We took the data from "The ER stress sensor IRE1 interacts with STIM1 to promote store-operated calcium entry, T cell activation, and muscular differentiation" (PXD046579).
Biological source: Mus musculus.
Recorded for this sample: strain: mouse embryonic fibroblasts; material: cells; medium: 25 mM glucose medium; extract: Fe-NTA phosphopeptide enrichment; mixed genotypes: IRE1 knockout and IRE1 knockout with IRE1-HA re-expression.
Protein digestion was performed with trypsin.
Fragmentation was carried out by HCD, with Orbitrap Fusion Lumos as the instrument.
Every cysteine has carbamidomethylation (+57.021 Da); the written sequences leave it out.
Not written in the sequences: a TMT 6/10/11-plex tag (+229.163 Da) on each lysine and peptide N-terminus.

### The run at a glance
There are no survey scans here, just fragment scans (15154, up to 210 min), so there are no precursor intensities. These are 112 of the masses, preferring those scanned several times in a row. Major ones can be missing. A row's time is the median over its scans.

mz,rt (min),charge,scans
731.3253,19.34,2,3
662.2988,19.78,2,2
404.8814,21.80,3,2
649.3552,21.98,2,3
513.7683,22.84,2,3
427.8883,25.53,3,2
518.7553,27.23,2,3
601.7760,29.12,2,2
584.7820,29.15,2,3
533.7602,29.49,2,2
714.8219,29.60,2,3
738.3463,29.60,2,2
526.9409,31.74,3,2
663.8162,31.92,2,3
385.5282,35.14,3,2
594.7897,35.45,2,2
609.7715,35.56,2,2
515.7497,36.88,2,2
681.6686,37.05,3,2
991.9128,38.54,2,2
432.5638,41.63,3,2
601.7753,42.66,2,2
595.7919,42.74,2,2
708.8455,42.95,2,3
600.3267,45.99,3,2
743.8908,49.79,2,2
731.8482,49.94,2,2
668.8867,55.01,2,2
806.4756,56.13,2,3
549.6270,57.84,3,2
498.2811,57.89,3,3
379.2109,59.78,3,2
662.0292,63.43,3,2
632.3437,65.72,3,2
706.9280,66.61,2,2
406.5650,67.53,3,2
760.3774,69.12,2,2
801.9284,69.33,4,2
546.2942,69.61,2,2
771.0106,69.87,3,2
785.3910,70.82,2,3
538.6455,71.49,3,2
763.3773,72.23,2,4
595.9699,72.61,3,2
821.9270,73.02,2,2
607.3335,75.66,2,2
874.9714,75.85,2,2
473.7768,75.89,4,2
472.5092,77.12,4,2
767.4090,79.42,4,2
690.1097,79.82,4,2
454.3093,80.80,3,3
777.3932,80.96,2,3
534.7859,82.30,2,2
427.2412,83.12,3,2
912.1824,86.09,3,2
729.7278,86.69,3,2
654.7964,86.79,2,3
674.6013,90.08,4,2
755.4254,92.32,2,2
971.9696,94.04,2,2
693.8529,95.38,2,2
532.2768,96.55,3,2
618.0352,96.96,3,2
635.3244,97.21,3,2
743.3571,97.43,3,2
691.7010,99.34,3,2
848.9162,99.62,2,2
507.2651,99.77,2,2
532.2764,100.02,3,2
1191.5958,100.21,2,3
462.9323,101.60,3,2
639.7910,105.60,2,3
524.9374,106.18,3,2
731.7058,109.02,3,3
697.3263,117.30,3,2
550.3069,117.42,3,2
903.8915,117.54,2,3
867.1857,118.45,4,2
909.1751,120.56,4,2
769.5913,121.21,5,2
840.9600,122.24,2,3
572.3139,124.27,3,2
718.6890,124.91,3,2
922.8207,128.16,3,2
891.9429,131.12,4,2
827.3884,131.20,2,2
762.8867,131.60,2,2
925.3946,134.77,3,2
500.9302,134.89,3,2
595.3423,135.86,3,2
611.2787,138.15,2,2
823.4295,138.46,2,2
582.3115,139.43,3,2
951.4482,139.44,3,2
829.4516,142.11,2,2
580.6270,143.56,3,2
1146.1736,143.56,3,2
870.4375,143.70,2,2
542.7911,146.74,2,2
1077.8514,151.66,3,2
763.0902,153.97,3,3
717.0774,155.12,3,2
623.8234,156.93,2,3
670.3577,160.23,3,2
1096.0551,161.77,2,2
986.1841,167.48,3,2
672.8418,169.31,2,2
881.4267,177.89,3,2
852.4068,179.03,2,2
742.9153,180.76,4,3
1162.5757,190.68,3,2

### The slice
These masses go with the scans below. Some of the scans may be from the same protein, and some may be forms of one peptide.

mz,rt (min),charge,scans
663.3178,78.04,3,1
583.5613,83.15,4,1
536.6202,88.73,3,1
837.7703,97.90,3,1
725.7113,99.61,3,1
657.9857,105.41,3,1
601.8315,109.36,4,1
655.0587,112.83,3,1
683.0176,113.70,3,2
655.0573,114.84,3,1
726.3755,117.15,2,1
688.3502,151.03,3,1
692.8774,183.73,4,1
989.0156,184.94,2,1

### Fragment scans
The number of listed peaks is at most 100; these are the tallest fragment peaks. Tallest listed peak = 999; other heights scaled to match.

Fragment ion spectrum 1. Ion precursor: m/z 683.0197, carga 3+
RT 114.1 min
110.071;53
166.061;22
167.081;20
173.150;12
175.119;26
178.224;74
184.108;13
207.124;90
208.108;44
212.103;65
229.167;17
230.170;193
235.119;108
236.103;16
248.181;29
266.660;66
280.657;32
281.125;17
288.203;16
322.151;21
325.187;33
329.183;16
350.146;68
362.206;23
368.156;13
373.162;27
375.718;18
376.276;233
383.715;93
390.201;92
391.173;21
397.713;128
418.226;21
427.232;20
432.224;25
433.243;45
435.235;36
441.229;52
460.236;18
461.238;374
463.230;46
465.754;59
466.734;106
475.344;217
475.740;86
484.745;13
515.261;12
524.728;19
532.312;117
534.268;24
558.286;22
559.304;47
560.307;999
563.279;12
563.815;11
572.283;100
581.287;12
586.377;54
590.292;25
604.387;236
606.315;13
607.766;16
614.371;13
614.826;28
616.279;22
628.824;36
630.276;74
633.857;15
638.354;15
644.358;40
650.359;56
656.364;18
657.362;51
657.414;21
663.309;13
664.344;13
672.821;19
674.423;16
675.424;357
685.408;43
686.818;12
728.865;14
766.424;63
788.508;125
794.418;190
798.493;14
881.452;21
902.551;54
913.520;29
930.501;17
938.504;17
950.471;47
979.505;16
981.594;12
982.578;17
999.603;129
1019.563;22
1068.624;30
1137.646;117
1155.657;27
Fragment assignments: b3 at 560.31, b2 at 461.24, y4 at 675.42, y3 at 604.39, y1 at 376.28, y2 at 475.34, intact tag at 230.17, b5 at 794.42, y7 at 999.60, b5^2+ at 397.71, y5 at 788.51, a3 at 532.31, int(PH) at 235.12, b1 at 390.20, int(PH-28) at 207.12, b7-98^2+ at 475.74, b9^2+ at 630.28, int(PN) at 212.10, a5 at 766.42, prec-98^3+ at 650.36, y6 at 902.55, y3-18 at 586.38, H immonium at 110.07, b6^2+ at 441.23, b4 at 657.36, b7-98 at 950.47, a2 at 433.24, int(PNL) at 325.19, y8-98 at 1068.62, y9-98 at 1155.66, b6-18^2+ at 432.22, a1 at 362.21, int(PHS) at 322.15, y4-18 at 657.41, b6 at 881.45, b7^2+ at 524.73, y7-17 at 982.58, int(PN-28) at 184.11, b9-98^2+ at 581.29, b10^2+ at 686.82, y7-18 at 981.59
Likeliest peptide: CAVPHSS(+79.97)PNLAEVK
Estimated probability: 99%
Protein: Protein deacetylase HDAC6 (Hdac6, Q9Z2V5)

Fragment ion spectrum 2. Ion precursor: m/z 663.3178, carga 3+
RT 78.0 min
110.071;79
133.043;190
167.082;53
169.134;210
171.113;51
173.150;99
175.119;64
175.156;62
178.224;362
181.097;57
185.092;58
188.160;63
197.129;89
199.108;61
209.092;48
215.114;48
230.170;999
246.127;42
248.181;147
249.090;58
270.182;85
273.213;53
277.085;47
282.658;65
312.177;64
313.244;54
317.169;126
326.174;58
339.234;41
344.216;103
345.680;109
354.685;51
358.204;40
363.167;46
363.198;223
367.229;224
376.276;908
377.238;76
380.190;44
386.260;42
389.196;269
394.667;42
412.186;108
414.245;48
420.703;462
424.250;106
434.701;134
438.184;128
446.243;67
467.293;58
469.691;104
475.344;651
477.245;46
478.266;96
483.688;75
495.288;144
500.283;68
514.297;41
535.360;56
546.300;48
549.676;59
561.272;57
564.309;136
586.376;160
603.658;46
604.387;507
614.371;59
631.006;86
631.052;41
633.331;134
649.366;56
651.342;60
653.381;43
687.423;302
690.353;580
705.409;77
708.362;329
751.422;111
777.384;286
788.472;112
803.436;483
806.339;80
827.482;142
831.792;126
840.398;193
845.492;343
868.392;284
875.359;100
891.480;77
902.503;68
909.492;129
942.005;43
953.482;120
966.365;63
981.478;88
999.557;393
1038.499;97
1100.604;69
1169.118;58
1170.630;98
Fragment assignments: intact tag at 230.17, y1 at 376.28, y2 at 475.34, y3 at 604.39, y6-64 at 845.49, b6-98 at 708.36, y4-64 at 687.42, b7-98 at 868.39, b1 at 367.23, C(cam) immonium at 133.04, y3-18 at 586.38, b3 at 495.29, b4-98 at 564.31, b7-98^2+ at 434.70, y6 at 909.49, y5-64 at 788.47, y4 at 751.42, b2 at 424.25, b9-98 at 1038.50, b8-98 at 981.48, b6 at 806.34, H immonium at 110.07, y6-18 at 891.48, b7^2+ at 483.69, y6-18^2+ at 446.24, b4-98^2+ at 282.66, b7 at 966.37, b5-98 at 651.34, b5-98^2+ at 326.17, a3 at 467.29, b6-98^2+ at 354.69, b6-18^2+ at 394.67, a1 at 339.23
Likeliest peptide: HGAS(+79.97)SGCLGTM(+15.99)EVK
Estimated probability: 95%
Protein: Partitioning defective 6 homolog beta (Pard6b, Q9JK83)

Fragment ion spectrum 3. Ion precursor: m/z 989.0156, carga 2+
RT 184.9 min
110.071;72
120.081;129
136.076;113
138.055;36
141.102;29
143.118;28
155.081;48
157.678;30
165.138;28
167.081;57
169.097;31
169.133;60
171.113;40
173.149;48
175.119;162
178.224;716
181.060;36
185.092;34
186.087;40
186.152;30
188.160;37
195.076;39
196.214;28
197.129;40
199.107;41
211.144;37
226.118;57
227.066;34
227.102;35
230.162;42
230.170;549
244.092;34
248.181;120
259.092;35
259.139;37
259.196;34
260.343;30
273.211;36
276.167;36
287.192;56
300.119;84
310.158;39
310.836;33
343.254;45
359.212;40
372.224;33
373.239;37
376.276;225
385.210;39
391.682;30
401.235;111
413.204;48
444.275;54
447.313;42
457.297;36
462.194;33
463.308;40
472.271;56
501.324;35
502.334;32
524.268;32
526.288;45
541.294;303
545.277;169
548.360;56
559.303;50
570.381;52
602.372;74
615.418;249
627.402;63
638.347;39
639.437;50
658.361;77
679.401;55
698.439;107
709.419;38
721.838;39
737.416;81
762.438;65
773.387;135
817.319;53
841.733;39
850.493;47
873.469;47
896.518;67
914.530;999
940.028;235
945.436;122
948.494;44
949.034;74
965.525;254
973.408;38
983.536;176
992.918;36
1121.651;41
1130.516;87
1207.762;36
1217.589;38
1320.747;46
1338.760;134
Fragment assignments: y8 at 914.53, intact tag at 230.17, b4-98 at 541.29, b8-98 at 965.53, y5 at 615.42, prec-98^2+ at 940.03, y1 at 175.12, y12 at 1338.76, b2 at 401.24, int(DPS) at 300.12, b6-98 at 737.42, y8-18 at 896.52, b1 at 287.19, b3 at 472.27, a3 at 444.28, int(LDPS) at 413.20, b7-98 at 850.49, y12-18 at 1320.75, int(PSDLI) at 526.29, b5-98 at 638.35, a2 at 373.24, y2-17 at 259.14, y2 at 276.17, a1 at 259.20, y3-17 at 372.22, y4 at 502.33
Likeliest peptide: GNAS(+79.97)PVLDPSDLILTR
Estimated probability: 99%
Protein: GPN-loop GTPase 1 (Gpn1, Q8VCE2)

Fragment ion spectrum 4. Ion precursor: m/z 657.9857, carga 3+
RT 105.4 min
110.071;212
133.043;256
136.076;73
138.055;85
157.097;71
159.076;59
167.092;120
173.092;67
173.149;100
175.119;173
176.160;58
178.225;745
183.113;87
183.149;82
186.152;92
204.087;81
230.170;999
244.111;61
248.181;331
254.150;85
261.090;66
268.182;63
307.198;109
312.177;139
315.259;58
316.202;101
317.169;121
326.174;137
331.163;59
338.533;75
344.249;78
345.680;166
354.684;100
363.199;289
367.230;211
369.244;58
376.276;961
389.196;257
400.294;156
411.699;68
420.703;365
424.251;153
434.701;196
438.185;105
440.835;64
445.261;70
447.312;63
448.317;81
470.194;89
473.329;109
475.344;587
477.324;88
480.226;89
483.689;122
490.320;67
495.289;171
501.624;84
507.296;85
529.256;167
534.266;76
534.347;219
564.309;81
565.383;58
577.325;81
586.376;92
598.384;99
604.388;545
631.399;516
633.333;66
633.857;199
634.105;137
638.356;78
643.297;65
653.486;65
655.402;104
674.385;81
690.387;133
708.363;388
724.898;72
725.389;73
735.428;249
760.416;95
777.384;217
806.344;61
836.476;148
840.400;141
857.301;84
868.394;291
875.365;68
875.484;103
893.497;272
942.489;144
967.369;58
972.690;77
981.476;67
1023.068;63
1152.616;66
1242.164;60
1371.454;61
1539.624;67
Against scan 2, this peptide measures about 16.00 Da lighter. The peaks in common include that scan's b1, b2, b3, b6, b7^2+, y1, y2 and y3. Shifted by that mass: that scan's y4 to 735.43, y6 to 893.50.
Fragment assignments: intact tag at 230.17, y1 at 376.28, y2 at 475.34, y3 at 604.39, b6-98 at 708.36, b7-98 at 868.39, y6 at 893.50, C(cam) immonium at 133.04, y4 at 735.43, H immonium at 110.07, b1 at 367.23, b7-98^2+ at 434.70, b3 at 495.29, b2 at 424.25, y5 at 836.48, b5-98^2+ at 326.17, b7^2+ at 483.69, y6-18 at 875.48, b6-98^2+ at 354.68, y3-18 at 586.38, b4-98 at 564.31, b8-98 at 981.48, b6 at 806.34
Likeliest peptide: HGAS(+79.97)SGCLGTMEVK
Estimated probability: 50%
Other possibilities: HGASS(+79.97)GCLGTMEVK, probability 45%
Protein: Partitioning defective 6 homolog beta (Pard6b, Q9JK83)

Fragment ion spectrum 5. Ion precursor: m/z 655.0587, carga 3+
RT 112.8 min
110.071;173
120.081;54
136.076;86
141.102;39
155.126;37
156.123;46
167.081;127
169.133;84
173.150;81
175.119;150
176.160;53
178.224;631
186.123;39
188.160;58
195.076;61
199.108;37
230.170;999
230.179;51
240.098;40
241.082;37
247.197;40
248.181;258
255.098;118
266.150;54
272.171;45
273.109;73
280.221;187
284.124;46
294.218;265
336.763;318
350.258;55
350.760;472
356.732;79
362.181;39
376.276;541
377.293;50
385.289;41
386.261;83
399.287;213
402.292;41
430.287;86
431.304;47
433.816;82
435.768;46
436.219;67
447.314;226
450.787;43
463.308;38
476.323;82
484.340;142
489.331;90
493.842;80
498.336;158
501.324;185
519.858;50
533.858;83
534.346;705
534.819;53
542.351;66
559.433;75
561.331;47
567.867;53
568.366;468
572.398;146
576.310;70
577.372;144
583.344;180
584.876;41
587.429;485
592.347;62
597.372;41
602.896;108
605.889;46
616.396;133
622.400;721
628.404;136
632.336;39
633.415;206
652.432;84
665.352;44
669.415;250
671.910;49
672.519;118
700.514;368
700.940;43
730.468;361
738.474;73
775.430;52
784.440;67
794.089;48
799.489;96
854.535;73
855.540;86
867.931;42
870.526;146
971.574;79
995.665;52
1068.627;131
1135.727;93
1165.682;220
Fragment assignments: intact tag at 230.17, prec-98^3+ at 622.40, y3 at 534.35, y1 at 376.28, b1 at 587.43, b2^2+ at 350.76, b7-98^2+ at 568.37, b2 at 700.51, y5 at 730.47, b1^2+ at 294.22, y2 at 447.31, y10-98 at 1165.68, b3^2+ at 399.29, y4 at 633.42, y10-98^2+ at 583.34, b5^2+ at 498.34, y7-98 at 870.53, y9-98 at 1068.63, a2 at 672.52, y6-98 at 799.49, b7-98 at 1135.73, b5-18^2+ at 489.33, y2-17 at 430.29, b6^2+ at 533.86, y5-18^2+ at 356.73, y8-98 at 971.57, a1 at 559.43, y9-98^2+ at 534.82, b5 at 995.67, y7-98^2+ at 435.77, y10^2+ at 632.34, int(PT) at 199.11
Likeliest peptide: KLPPTAS(+79.97)PVSAK
Estimated probability: 99%
Protein: Protein deacetylase HDAC6 (Hdac6, Q9Z2V5)

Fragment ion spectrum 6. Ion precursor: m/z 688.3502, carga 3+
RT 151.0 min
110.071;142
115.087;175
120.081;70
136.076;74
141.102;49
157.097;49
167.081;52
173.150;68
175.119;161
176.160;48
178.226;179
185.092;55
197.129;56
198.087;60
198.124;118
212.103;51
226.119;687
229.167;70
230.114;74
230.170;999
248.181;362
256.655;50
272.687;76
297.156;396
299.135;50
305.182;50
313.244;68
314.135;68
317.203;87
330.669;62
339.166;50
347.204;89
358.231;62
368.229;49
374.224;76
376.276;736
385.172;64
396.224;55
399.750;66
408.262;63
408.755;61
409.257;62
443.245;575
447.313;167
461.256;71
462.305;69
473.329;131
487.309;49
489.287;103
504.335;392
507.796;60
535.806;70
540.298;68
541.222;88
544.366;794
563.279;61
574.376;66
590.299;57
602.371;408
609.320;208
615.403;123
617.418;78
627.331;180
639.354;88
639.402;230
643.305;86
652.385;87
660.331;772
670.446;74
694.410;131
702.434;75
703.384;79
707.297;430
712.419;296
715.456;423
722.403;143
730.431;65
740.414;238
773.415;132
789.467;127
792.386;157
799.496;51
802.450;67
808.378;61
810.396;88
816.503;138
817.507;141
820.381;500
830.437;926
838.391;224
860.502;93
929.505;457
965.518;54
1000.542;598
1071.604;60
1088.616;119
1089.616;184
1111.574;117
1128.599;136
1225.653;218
Fragment assignments: intact tag at 230.17, y8 at 830.44, y6 at 660.33, y10 at 1000.54, b3-98 at 443.25, b6-18 at 820.38, y9 at 929.51, b5-18 at 707.30, int(PQA) at 297.16, b6-98 at 740.41, b6 at 838.39, y12 at 1225.65, b5-98 at 627.33, y1 at 175.12, y11 at 1128.60, y7 at 773.42, y11-17 at 1111.57, y3 at 347.20, a6 at 810.40, b3 at 541.22, b1 at 317.20, y6-17 at 643.31, b2 at 374.22, y4-17^2+ at 230.11, int(PSE) at 314.14, b4-98 at 540.30, int(PSEA) at 385.17, y6^2+ at 330.67, y5 at 563.28, int(PQAV) at 396.22, b8-98 at 965.52
Likeliest peptide: SGS(+79.97)PSLPQAVGLPSEATR
Estimated probability: 98%
Protein: RAD51-associated protein 1 (Rad51ap1, Q8C551)

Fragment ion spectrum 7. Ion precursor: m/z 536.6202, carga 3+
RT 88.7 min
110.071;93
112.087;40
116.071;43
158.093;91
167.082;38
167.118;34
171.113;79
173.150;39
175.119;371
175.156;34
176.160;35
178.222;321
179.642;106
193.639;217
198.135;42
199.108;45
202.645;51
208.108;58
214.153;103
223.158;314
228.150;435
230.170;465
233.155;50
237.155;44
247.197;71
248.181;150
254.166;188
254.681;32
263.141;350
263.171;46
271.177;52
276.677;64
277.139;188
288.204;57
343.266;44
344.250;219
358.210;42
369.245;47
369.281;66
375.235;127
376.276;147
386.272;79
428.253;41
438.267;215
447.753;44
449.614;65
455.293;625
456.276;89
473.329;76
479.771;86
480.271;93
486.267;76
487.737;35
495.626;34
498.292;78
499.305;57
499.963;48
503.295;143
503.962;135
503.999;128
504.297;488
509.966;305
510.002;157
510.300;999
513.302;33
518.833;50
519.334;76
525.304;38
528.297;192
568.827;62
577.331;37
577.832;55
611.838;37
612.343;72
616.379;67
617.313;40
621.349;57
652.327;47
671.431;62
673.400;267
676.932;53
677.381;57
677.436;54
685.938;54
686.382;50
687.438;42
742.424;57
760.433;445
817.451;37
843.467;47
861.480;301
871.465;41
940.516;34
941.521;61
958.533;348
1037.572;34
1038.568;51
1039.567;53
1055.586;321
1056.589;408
Fragment assignments: b2-98 at 455.29, b8-98^2+ at 504.30, intact tag at 230.17, y7 at 760.43, b2-98^2+ at 228.15, y10 M+1 at 1056.59, y1 at 175.12, y9 at 958.53, y10 at 1055.59, y8 at 861.48, y6 at 673.40, b1^2+ at 193.64, y10^2+ at 528.30, b2^2+ at 277.14, y4 at 503.30, prec-98^3+ at 503.96, y3 at 375.24, y9^2+ M+1 at 480.27, y1-17 at 158.09, y9^2+ at 479.77, b1 at 386.27, int(GL) at 171.11, y4-17 at 486.27, y5 at 616.38, b3-98^2+ at 276.68, y7-18 at 742.42, y2 at 288.20, y10-17 M+1 at 1039.57, y2-17 at 271.18, y10-17 at 1038.57, y8-18 at 843.47, int(PT) at 199.11, b7-98^2+ at 447.75, y3-17 at 358.21, R-17 immonium at 112.09, b9^2+ at 617.31, b10-98^2+ at 611.84, b7-18^2+ at 487.74, y9-18 at 940.52, y10-18 at 1037.57
Likeliest peptide: RS(+79.97)PPTSGLQSLR
Estimated probability: 99%
Protein: Fos-related antigen 2 (Fosl2, P47930)

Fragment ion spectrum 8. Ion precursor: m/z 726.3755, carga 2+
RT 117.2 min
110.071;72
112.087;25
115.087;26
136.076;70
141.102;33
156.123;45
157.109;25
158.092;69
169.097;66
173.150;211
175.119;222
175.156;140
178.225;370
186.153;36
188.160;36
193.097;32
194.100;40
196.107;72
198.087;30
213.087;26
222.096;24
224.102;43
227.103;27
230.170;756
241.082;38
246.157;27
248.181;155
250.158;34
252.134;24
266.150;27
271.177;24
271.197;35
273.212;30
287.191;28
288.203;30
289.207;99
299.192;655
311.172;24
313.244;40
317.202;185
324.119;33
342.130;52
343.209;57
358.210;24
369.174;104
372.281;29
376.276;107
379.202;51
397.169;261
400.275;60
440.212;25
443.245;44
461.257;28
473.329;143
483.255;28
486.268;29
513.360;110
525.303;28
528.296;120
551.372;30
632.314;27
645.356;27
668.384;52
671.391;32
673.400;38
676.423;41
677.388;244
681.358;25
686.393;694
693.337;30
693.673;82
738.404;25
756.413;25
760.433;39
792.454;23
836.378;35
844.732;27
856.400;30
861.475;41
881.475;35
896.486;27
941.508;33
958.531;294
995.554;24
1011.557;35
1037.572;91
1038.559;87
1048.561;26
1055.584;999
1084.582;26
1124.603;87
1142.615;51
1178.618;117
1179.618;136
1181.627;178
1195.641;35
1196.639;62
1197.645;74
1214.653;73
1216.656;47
Against scan 7, this peptide measures about 156.10 Da lighter. The peaks in common include that scan's y1, y2, y6, y7, y8, y9, y10 and y10^2+.
Fragment assignments: y10 at 1055.58, intact tag at 230.17, y9 at 958.53, b1 at 397.17, prec-98^2+ at 677.39, y1 at 175.12, y10^2+ at 528.30, a1 at 369.17, y10-18 at 1037.57, y10-17 at 1038.56, y1-17 at 158.09, y8 at 861.48, y7 at 760.43, y6 at 673.40, b6 at 836.38, y9-17 at 941.51, y2 at 288.20, y4-17 at 486.27, R-17 immonium at 112.09, int(PPTSG) at 440.21, y1-18 at 157.11, b6-98 at 738.40, y2-17 at 271.18, y3-17 at 358.21
Likeliest peptide: S(+79.97)PPTSGLQSLR
Estimated probability: 99%
Protein: Fos-related antigen 2 (Fosl2, P47930)

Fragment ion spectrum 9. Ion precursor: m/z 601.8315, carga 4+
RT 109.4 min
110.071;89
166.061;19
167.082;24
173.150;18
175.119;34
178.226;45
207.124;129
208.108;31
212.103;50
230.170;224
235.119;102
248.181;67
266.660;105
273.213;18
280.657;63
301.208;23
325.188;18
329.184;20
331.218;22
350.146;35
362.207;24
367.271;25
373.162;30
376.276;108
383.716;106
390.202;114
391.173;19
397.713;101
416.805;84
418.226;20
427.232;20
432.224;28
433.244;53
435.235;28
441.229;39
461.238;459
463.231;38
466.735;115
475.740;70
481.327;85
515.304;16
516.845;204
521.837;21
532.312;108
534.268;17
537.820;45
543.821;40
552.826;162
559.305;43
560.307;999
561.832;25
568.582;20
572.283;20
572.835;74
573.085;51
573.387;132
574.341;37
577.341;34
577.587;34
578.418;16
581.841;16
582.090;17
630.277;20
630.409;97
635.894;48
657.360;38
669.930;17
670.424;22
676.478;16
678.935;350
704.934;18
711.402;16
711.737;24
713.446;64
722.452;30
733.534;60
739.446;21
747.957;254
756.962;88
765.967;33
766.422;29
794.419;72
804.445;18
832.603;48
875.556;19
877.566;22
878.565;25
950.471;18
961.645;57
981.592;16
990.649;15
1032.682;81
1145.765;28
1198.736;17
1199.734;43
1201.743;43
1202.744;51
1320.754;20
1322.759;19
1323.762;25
Against scan 1, this peptide measures about 357.26 Da heavier. The peaks in common include scan 1's b2, b3, b4, b5, b5^2+, b6^2+, b9^2+ and y1. Shifted by that mass: that scan's y2 to 832.60 (y3 here), y3 to 961.65 (y4 here), y4 to 1032.68 (y5 here), y5 to 1145.77 (y6 here).
Fragment assignments: b3 at 560.31, b2 at 461.24, y8^2+ at 678.94, intact tag at 230.17, y5^2+ at 516.85, y6^2+ at 573.39, int(PH-28) at 207.12, b1 at 390.20, y1 at 376.28, a3 at 532.31, int(PH) at 235.12, b5^2+ at 397.71, y7^2+ at 630.41, H immonium at 110.07, y10-98^2+ at 756.96, y4^2+ at 481.33, y3^2+ at 416.81, y5 at 1032.68, b5 at 794.42, b7-98^2+ at 475.74, y9-98^2+ at 713.45, y2 at 733.53, y4 at 961.65, a2 at 433.24, int(PN) at 212.10, y3 at 832.60, b6^2+ at 441.23, b4 at 657.36, prec-98^4+ at 577.34, prec-98^4+ M+1 at 577.59, a5 at 766.42, b6-18^2+ at 432.22, y6 at 1145.77, y2^2+ at 367.27, a1 at 362.21, y8-17^2+ at 670.42, b9^2+ at 630.28, b7-98 at 950.47, int(PNL) at 325.19, y8-18^2+ at 669.93
Likeliest peptide: CAVPHSS(+79.97)PNLAEVKK
Estimated probability: 90%
Other possibilities: CAVPHS(+79.97)SPNLAEVKK, probability 10%
Protein: Protein deacetylase HDAC6 (Hdac6, Q9Z2V5)

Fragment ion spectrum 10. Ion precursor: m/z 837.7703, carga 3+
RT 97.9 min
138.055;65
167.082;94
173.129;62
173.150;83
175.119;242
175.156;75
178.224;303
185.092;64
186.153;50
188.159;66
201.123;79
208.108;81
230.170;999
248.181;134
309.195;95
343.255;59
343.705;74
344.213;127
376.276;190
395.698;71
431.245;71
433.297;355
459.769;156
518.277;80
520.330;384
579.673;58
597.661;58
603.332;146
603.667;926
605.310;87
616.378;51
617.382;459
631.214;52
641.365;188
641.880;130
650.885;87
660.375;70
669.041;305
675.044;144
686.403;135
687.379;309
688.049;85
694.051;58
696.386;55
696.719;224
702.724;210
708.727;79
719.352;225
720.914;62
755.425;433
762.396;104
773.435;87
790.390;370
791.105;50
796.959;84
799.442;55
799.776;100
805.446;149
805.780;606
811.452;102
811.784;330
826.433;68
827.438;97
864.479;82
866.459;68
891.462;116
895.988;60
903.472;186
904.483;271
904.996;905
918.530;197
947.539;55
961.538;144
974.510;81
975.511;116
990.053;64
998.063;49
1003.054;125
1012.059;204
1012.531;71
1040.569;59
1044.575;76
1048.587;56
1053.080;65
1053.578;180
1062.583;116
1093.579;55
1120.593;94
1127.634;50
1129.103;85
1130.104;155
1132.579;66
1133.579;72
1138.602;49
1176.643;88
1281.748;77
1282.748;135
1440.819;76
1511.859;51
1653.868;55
Fragment assignments: intact tag at 230.17, b6 at 790.39, y6 at 687.38, y1 at 175.12, b5 at 719.35, b7 at 903.47, b1 at 344.21, a6 at 762.40, b4 at 605.31, b8 at 974.51, b3 at 518.28, y10-98 at 1281.75, b10 M+1 at 1133.58, b2 at 431.25, b10 at 1132.58
Likeliest peptide: NSSSNALAGTPAKS(+79.97)PSQSLR
Estimated probability: 95%
Protein: RAD51-associated protein 1 (Rad51ap1, Q8C551)

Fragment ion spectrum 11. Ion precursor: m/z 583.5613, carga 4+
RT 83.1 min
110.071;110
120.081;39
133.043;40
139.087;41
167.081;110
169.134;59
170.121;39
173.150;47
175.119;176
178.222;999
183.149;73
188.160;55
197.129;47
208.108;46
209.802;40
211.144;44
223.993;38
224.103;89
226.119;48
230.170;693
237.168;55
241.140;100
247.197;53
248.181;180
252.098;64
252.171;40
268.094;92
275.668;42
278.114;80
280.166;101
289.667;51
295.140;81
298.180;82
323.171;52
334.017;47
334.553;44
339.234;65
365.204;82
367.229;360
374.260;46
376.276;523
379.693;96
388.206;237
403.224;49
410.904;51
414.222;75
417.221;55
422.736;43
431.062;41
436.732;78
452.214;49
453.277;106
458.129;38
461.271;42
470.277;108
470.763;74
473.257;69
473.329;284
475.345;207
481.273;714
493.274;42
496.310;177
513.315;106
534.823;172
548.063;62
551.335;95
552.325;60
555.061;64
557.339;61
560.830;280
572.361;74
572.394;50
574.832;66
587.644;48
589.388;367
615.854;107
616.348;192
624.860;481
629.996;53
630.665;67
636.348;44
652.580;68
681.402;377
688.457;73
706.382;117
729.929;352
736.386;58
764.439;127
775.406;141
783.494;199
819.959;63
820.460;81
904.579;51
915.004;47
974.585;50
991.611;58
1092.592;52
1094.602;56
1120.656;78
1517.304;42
Fragment assignments: b2 at 481.27, intact tag at 230.17, y9^2+ at 624.86, y10^2+ at 681.40, b1 at 367.23, y11^2+ at 729.93, y8^2+ at 560.83, b5-98^2+ at 388.21, y9-17^2+ at 616.35, y7^2+ at 496.31, y1 at 175.12, b5-98 at 775.41, y12-98^2+ at 764.44, b4 at 706.38, H immonium at 110.07, y9-18^2+ at 615.85, a2 at 453.28, b2^2+ at 241.14, b6-98^2+ at 436.73, y8 at 1120.66, a1 at 339.23, y7 at 991.61, y6 at 904.58, b3^2+ at 289.67, y7-17 at 974.59, int(TLK) at 572.39, b7-98^2+ at 493.27
Likeliest peptide: HNPQS(+79.97)PLQESSATLKR
Estimated probability: 99%
Protein: Protein deacetylase HDAC6 (Hdac6, Q9Z2V5)

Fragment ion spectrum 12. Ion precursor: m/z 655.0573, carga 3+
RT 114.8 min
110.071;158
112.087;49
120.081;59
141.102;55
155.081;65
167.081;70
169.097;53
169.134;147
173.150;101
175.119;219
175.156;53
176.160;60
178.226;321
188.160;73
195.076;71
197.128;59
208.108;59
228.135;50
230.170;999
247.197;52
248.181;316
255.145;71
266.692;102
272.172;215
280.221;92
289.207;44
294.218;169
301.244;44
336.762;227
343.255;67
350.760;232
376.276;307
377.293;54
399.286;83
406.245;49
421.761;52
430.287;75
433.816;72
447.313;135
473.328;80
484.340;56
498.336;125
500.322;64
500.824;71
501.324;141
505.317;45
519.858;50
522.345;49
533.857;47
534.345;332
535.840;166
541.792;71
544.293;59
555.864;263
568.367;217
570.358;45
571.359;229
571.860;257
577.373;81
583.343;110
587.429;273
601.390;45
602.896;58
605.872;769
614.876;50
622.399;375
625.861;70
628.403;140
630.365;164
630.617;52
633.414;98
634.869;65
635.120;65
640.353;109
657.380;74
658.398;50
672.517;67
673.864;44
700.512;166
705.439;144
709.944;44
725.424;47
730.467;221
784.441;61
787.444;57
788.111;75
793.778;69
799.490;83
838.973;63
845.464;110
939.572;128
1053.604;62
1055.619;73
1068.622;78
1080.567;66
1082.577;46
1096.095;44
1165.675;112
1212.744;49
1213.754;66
Same precursor as scan 5, but 2 min later. The peaks in common include scan 5's b3^2+, b5^2+, b6^2+, y1, y2, y3, y4 and y5.
Fragment assignments: intact tag at 230.17, prec-98^3+ at 622.40, y3 at 534.35, y1 at 376.28, b1 at 587.43, b2^2+ at 350.76, y5 at 730.47, b7-98^2+ at 568.37, b1^2+ at 294.22, b2 at 700.51, y2 at 447.31, b5^2+ at 498.34, y10-98 at 1165.68, y10-98^2+ at 583.34, y4 at 633.41, y6-98 at 799.49, b3^2+ at 399.29, y9-98 at 1068.62, y2-17 at 430.29, a2 at 672.52, b6^2+ at 533.86, b10-98^2+ at 709.94
Likeliest peptide: KLPPTAS(+79.97)PVSAK
Estimated probability: 99%
Protein: Protein deacetylase HDAC6 (Hdac6, Q9Z2V5)

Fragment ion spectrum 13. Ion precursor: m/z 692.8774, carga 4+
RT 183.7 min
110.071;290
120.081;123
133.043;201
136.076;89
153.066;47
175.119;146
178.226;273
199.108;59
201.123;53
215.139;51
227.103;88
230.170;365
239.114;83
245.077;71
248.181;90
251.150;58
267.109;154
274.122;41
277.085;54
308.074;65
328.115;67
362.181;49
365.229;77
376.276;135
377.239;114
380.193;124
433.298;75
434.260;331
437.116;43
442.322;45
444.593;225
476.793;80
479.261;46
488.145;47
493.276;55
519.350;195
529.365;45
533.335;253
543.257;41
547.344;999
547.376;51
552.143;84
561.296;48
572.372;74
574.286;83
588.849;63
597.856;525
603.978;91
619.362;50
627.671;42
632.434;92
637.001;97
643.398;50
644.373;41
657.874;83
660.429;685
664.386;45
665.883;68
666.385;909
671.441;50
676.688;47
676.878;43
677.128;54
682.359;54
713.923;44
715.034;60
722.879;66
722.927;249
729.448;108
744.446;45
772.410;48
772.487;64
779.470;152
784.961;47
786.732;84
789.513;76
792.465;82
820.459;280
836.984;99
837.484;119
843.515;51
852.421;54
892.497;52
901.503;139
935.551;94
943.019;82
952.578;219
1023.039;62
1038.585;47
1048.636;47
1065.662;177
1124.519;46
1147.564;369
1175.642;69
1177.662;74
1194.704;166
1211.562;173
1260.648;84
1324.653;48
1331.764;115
Fragment assignments: b3 at 547.34, y9^2+ at 666.39, b4 at 660.43, y8^2+ at 597.86, b8-64 at 1147.56, intact tag at 230.17, b2 at 434.26, H immonium at 110.07, b5 at 820.46, y7^2+ at 533.34, y10^2+ at 722.93, y9^3+ at 444.59, y6 at 952.58, C(cam) immonium at 133.04, a3 at 519.35, y7 at 1065.66, b8 at 1211.56, y8 at 1194.70, int(HE) at 267.11, y11^2+ at 779.47, y1 at 175.12, y13^2+ at 901.50, int(IHE) at 380.19, F immonium at 120.08, y12^2+ M+1 at 837.48, y9 at 1331.76, b1 at 377.24, y12^2+ at 836.98, y6-17 at 935.55, a4 at 632.43, Y immonium at 136.08, int(CM(+15.99)ED) at 552.14, b9-64 at 1260.65, y9-17^2+ at 657.87, int(HE-28) at 239.11, a5 at 792.47, y6^2+ at 476.79, y5 at 789.51, y3-17 at 572.37, int(ED) at 245.08, int(CM(+15.99)) at 308.07, y5-17 at 772.49, y8-18^2+ at 588.85, int(IH) at 251.15, int(LIHE) at 493.28, b12^2+ at 852.42, int(M(+15.99)E) at 277.09, prec-64^4+ M+1 at 677.13, int(TV) at 201.12, y13-18^2+ at 892.50, y4-17 at 671.44, int(IHE-18) at 362.18, b9 at 1324.65, y7-17 at 1048.64, int(DLIH) at 479.26, y10-18^2+ at 713.92, prec-64^4+ at 676.88, int(CM(+15.99)E) at 437.12, int(HEIY) at 543.26, int(IC) at 274.12
Likeliest peptide: FGIICM(+15.99)EDLIHEIYTVGKR
Estimated probability: 99%
Protein: Large ribosomal subunit protein uL30 (Rpl7, P14148)

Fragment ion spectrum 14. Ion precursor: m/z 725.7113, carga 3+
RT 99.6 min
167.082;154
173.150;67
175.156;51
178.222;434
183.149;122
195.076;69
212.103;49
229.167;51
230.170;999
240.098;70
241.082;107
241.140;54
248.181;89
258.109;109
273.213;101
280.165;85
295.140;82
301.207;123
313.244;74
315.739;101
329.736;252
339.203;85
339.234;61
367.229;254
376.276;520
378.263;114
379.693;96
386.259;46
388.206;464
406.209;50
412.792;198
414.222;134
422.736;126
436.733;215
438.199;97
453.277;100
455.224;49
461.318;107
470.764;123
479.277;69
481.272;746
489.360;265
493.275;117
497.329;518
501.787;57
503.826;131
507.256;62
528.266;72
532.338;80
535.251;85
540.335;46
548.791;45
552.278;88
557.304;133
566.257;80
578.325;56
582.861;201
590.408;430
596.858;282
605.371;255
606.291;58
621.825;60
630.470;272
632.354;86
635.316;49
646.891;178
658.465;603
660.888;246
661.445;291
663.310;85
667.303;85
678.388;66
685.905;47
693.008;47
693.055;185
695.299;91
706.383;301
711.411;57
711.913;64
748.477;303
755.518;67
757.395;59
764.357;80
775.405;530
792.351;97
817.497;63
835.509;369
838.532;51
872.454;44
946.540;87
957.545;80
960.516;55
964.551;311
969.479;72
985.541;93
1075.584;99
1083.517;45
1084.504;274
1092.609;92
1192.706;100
Relative to scan 11, the neutral mass is about 156.10 Da lighter. Shared peaks include that scan's b1, b2, b2^2+ and b4. Shifted by that mass: that scan's y6 to 748.48 (y5 here), y7 to 835.51 (y6 here), y8 to 964.55 (y7 here).
Fragment assignments: intact tag at 230.17, b2 at 481.27, b5-98 at 775.41, y1 at 376.28, b5-98^2+ at 388.21, y3 at 590.41, y6 at 835.51, y7 at 964.55, y5 at 748.48, b4 at 706.38, y4 at 661.45, y2 at 489.36, b1 at 367.23, b6-98^2+ at 436.73, prec-98^3+ at 693.06, b8-98^2+ at 557.30, b7-98^2+ at 493.28, int(QE) at 258.11, a2 at 453.28, y8-17 at 1075.58, b7-98 at 985.54, y8 at 1092.61, y7-18 at 946.54, int(PLQ) at 339.20, int(QE-18) at 240.10, a4 at 678.39, y6-18 at 817.50, a1 at 339.23, b9-98^2+ at 621.83, b8^2+ at 606.29, b3 at 578.33, b2^2+ at 241.14, int(NP) at 212.10, b7 at 1083.52, b6-98 at 872.45
Likeliest peptide: HNPQS(+79.97)PLQESSATLK
Estimated probability: 99%
Protein: Protein deacetylase HDAC6 (Hdac6, Q9Z2V5)

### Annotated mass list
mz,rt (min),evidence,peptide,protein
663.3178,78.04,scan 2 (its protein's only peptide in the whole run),HGAS(+79.97)SGCLGTM(+15.99)EVK,Pard6b (rests on one peptide)
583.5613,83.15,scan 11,HNPQS(+79.97)PLQESSATLKR,Hdac6
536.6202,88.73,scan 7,RS(+79.97)PPTSGLQSLR,Fosl2
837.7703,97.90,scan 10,NSSSNALAGTPAKS(+79.97)PSQSLR,Rad51ap1
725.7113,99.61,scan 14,HNPQS(+79.97)PLQESSATLK,Hdac6
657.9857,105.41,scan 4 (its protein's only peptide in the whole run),HGAS(+79.97)SGCLGTMEVK (site uncertain),Pard6b (rests on one peptide)
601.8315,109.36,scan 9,CAVPHSS(+79.97)PNLAEVKK (site uncertain),Hdac6
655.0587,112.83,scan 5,KLPPTAS(+79.97)PVSAK,Hdac6
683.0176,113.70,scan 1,CAVPHSS(+79.97)PNLAEVK,Hdac6
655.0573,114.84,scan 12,KLPPTAS(+79.97)PVSAK,Hdac6
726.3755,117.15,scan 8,S(+79.97)PPTSGLQSLR,Fosl2
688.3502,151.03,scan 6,SGS(+79.97)PSLPQAVGLPSEATR,Rad51ap1
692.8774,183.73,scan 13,FGIICM(+15.99)EDLIHEIYTVGKR,Rpl7
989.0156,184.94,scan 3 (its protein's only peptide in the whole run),GNAS(+79.97)PVLDPSDLILTR,Gpn1 (rests on one peptide)

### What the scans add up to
- Scans 1, 5, 9, 11, 12 and 14: 5 peptides of Protein deacetylase HDAC6 (Hdac6, Q9Z2V5). These scans cover residues 17-32, 37-51 and 853-864 of its 1149 residues.
- Scans 6 and 10: 2 peptides of RAD51-associated protein 1 (Rad51ap1, Q8C551). These scans cover residues 252-269 and 296-315 of its 337 residues.
- Scans 7 and 8: 2 peptides of Fos-related antigen 2 (Fosl2, P47930). These scans cover residues 199-210 of its 326 residues.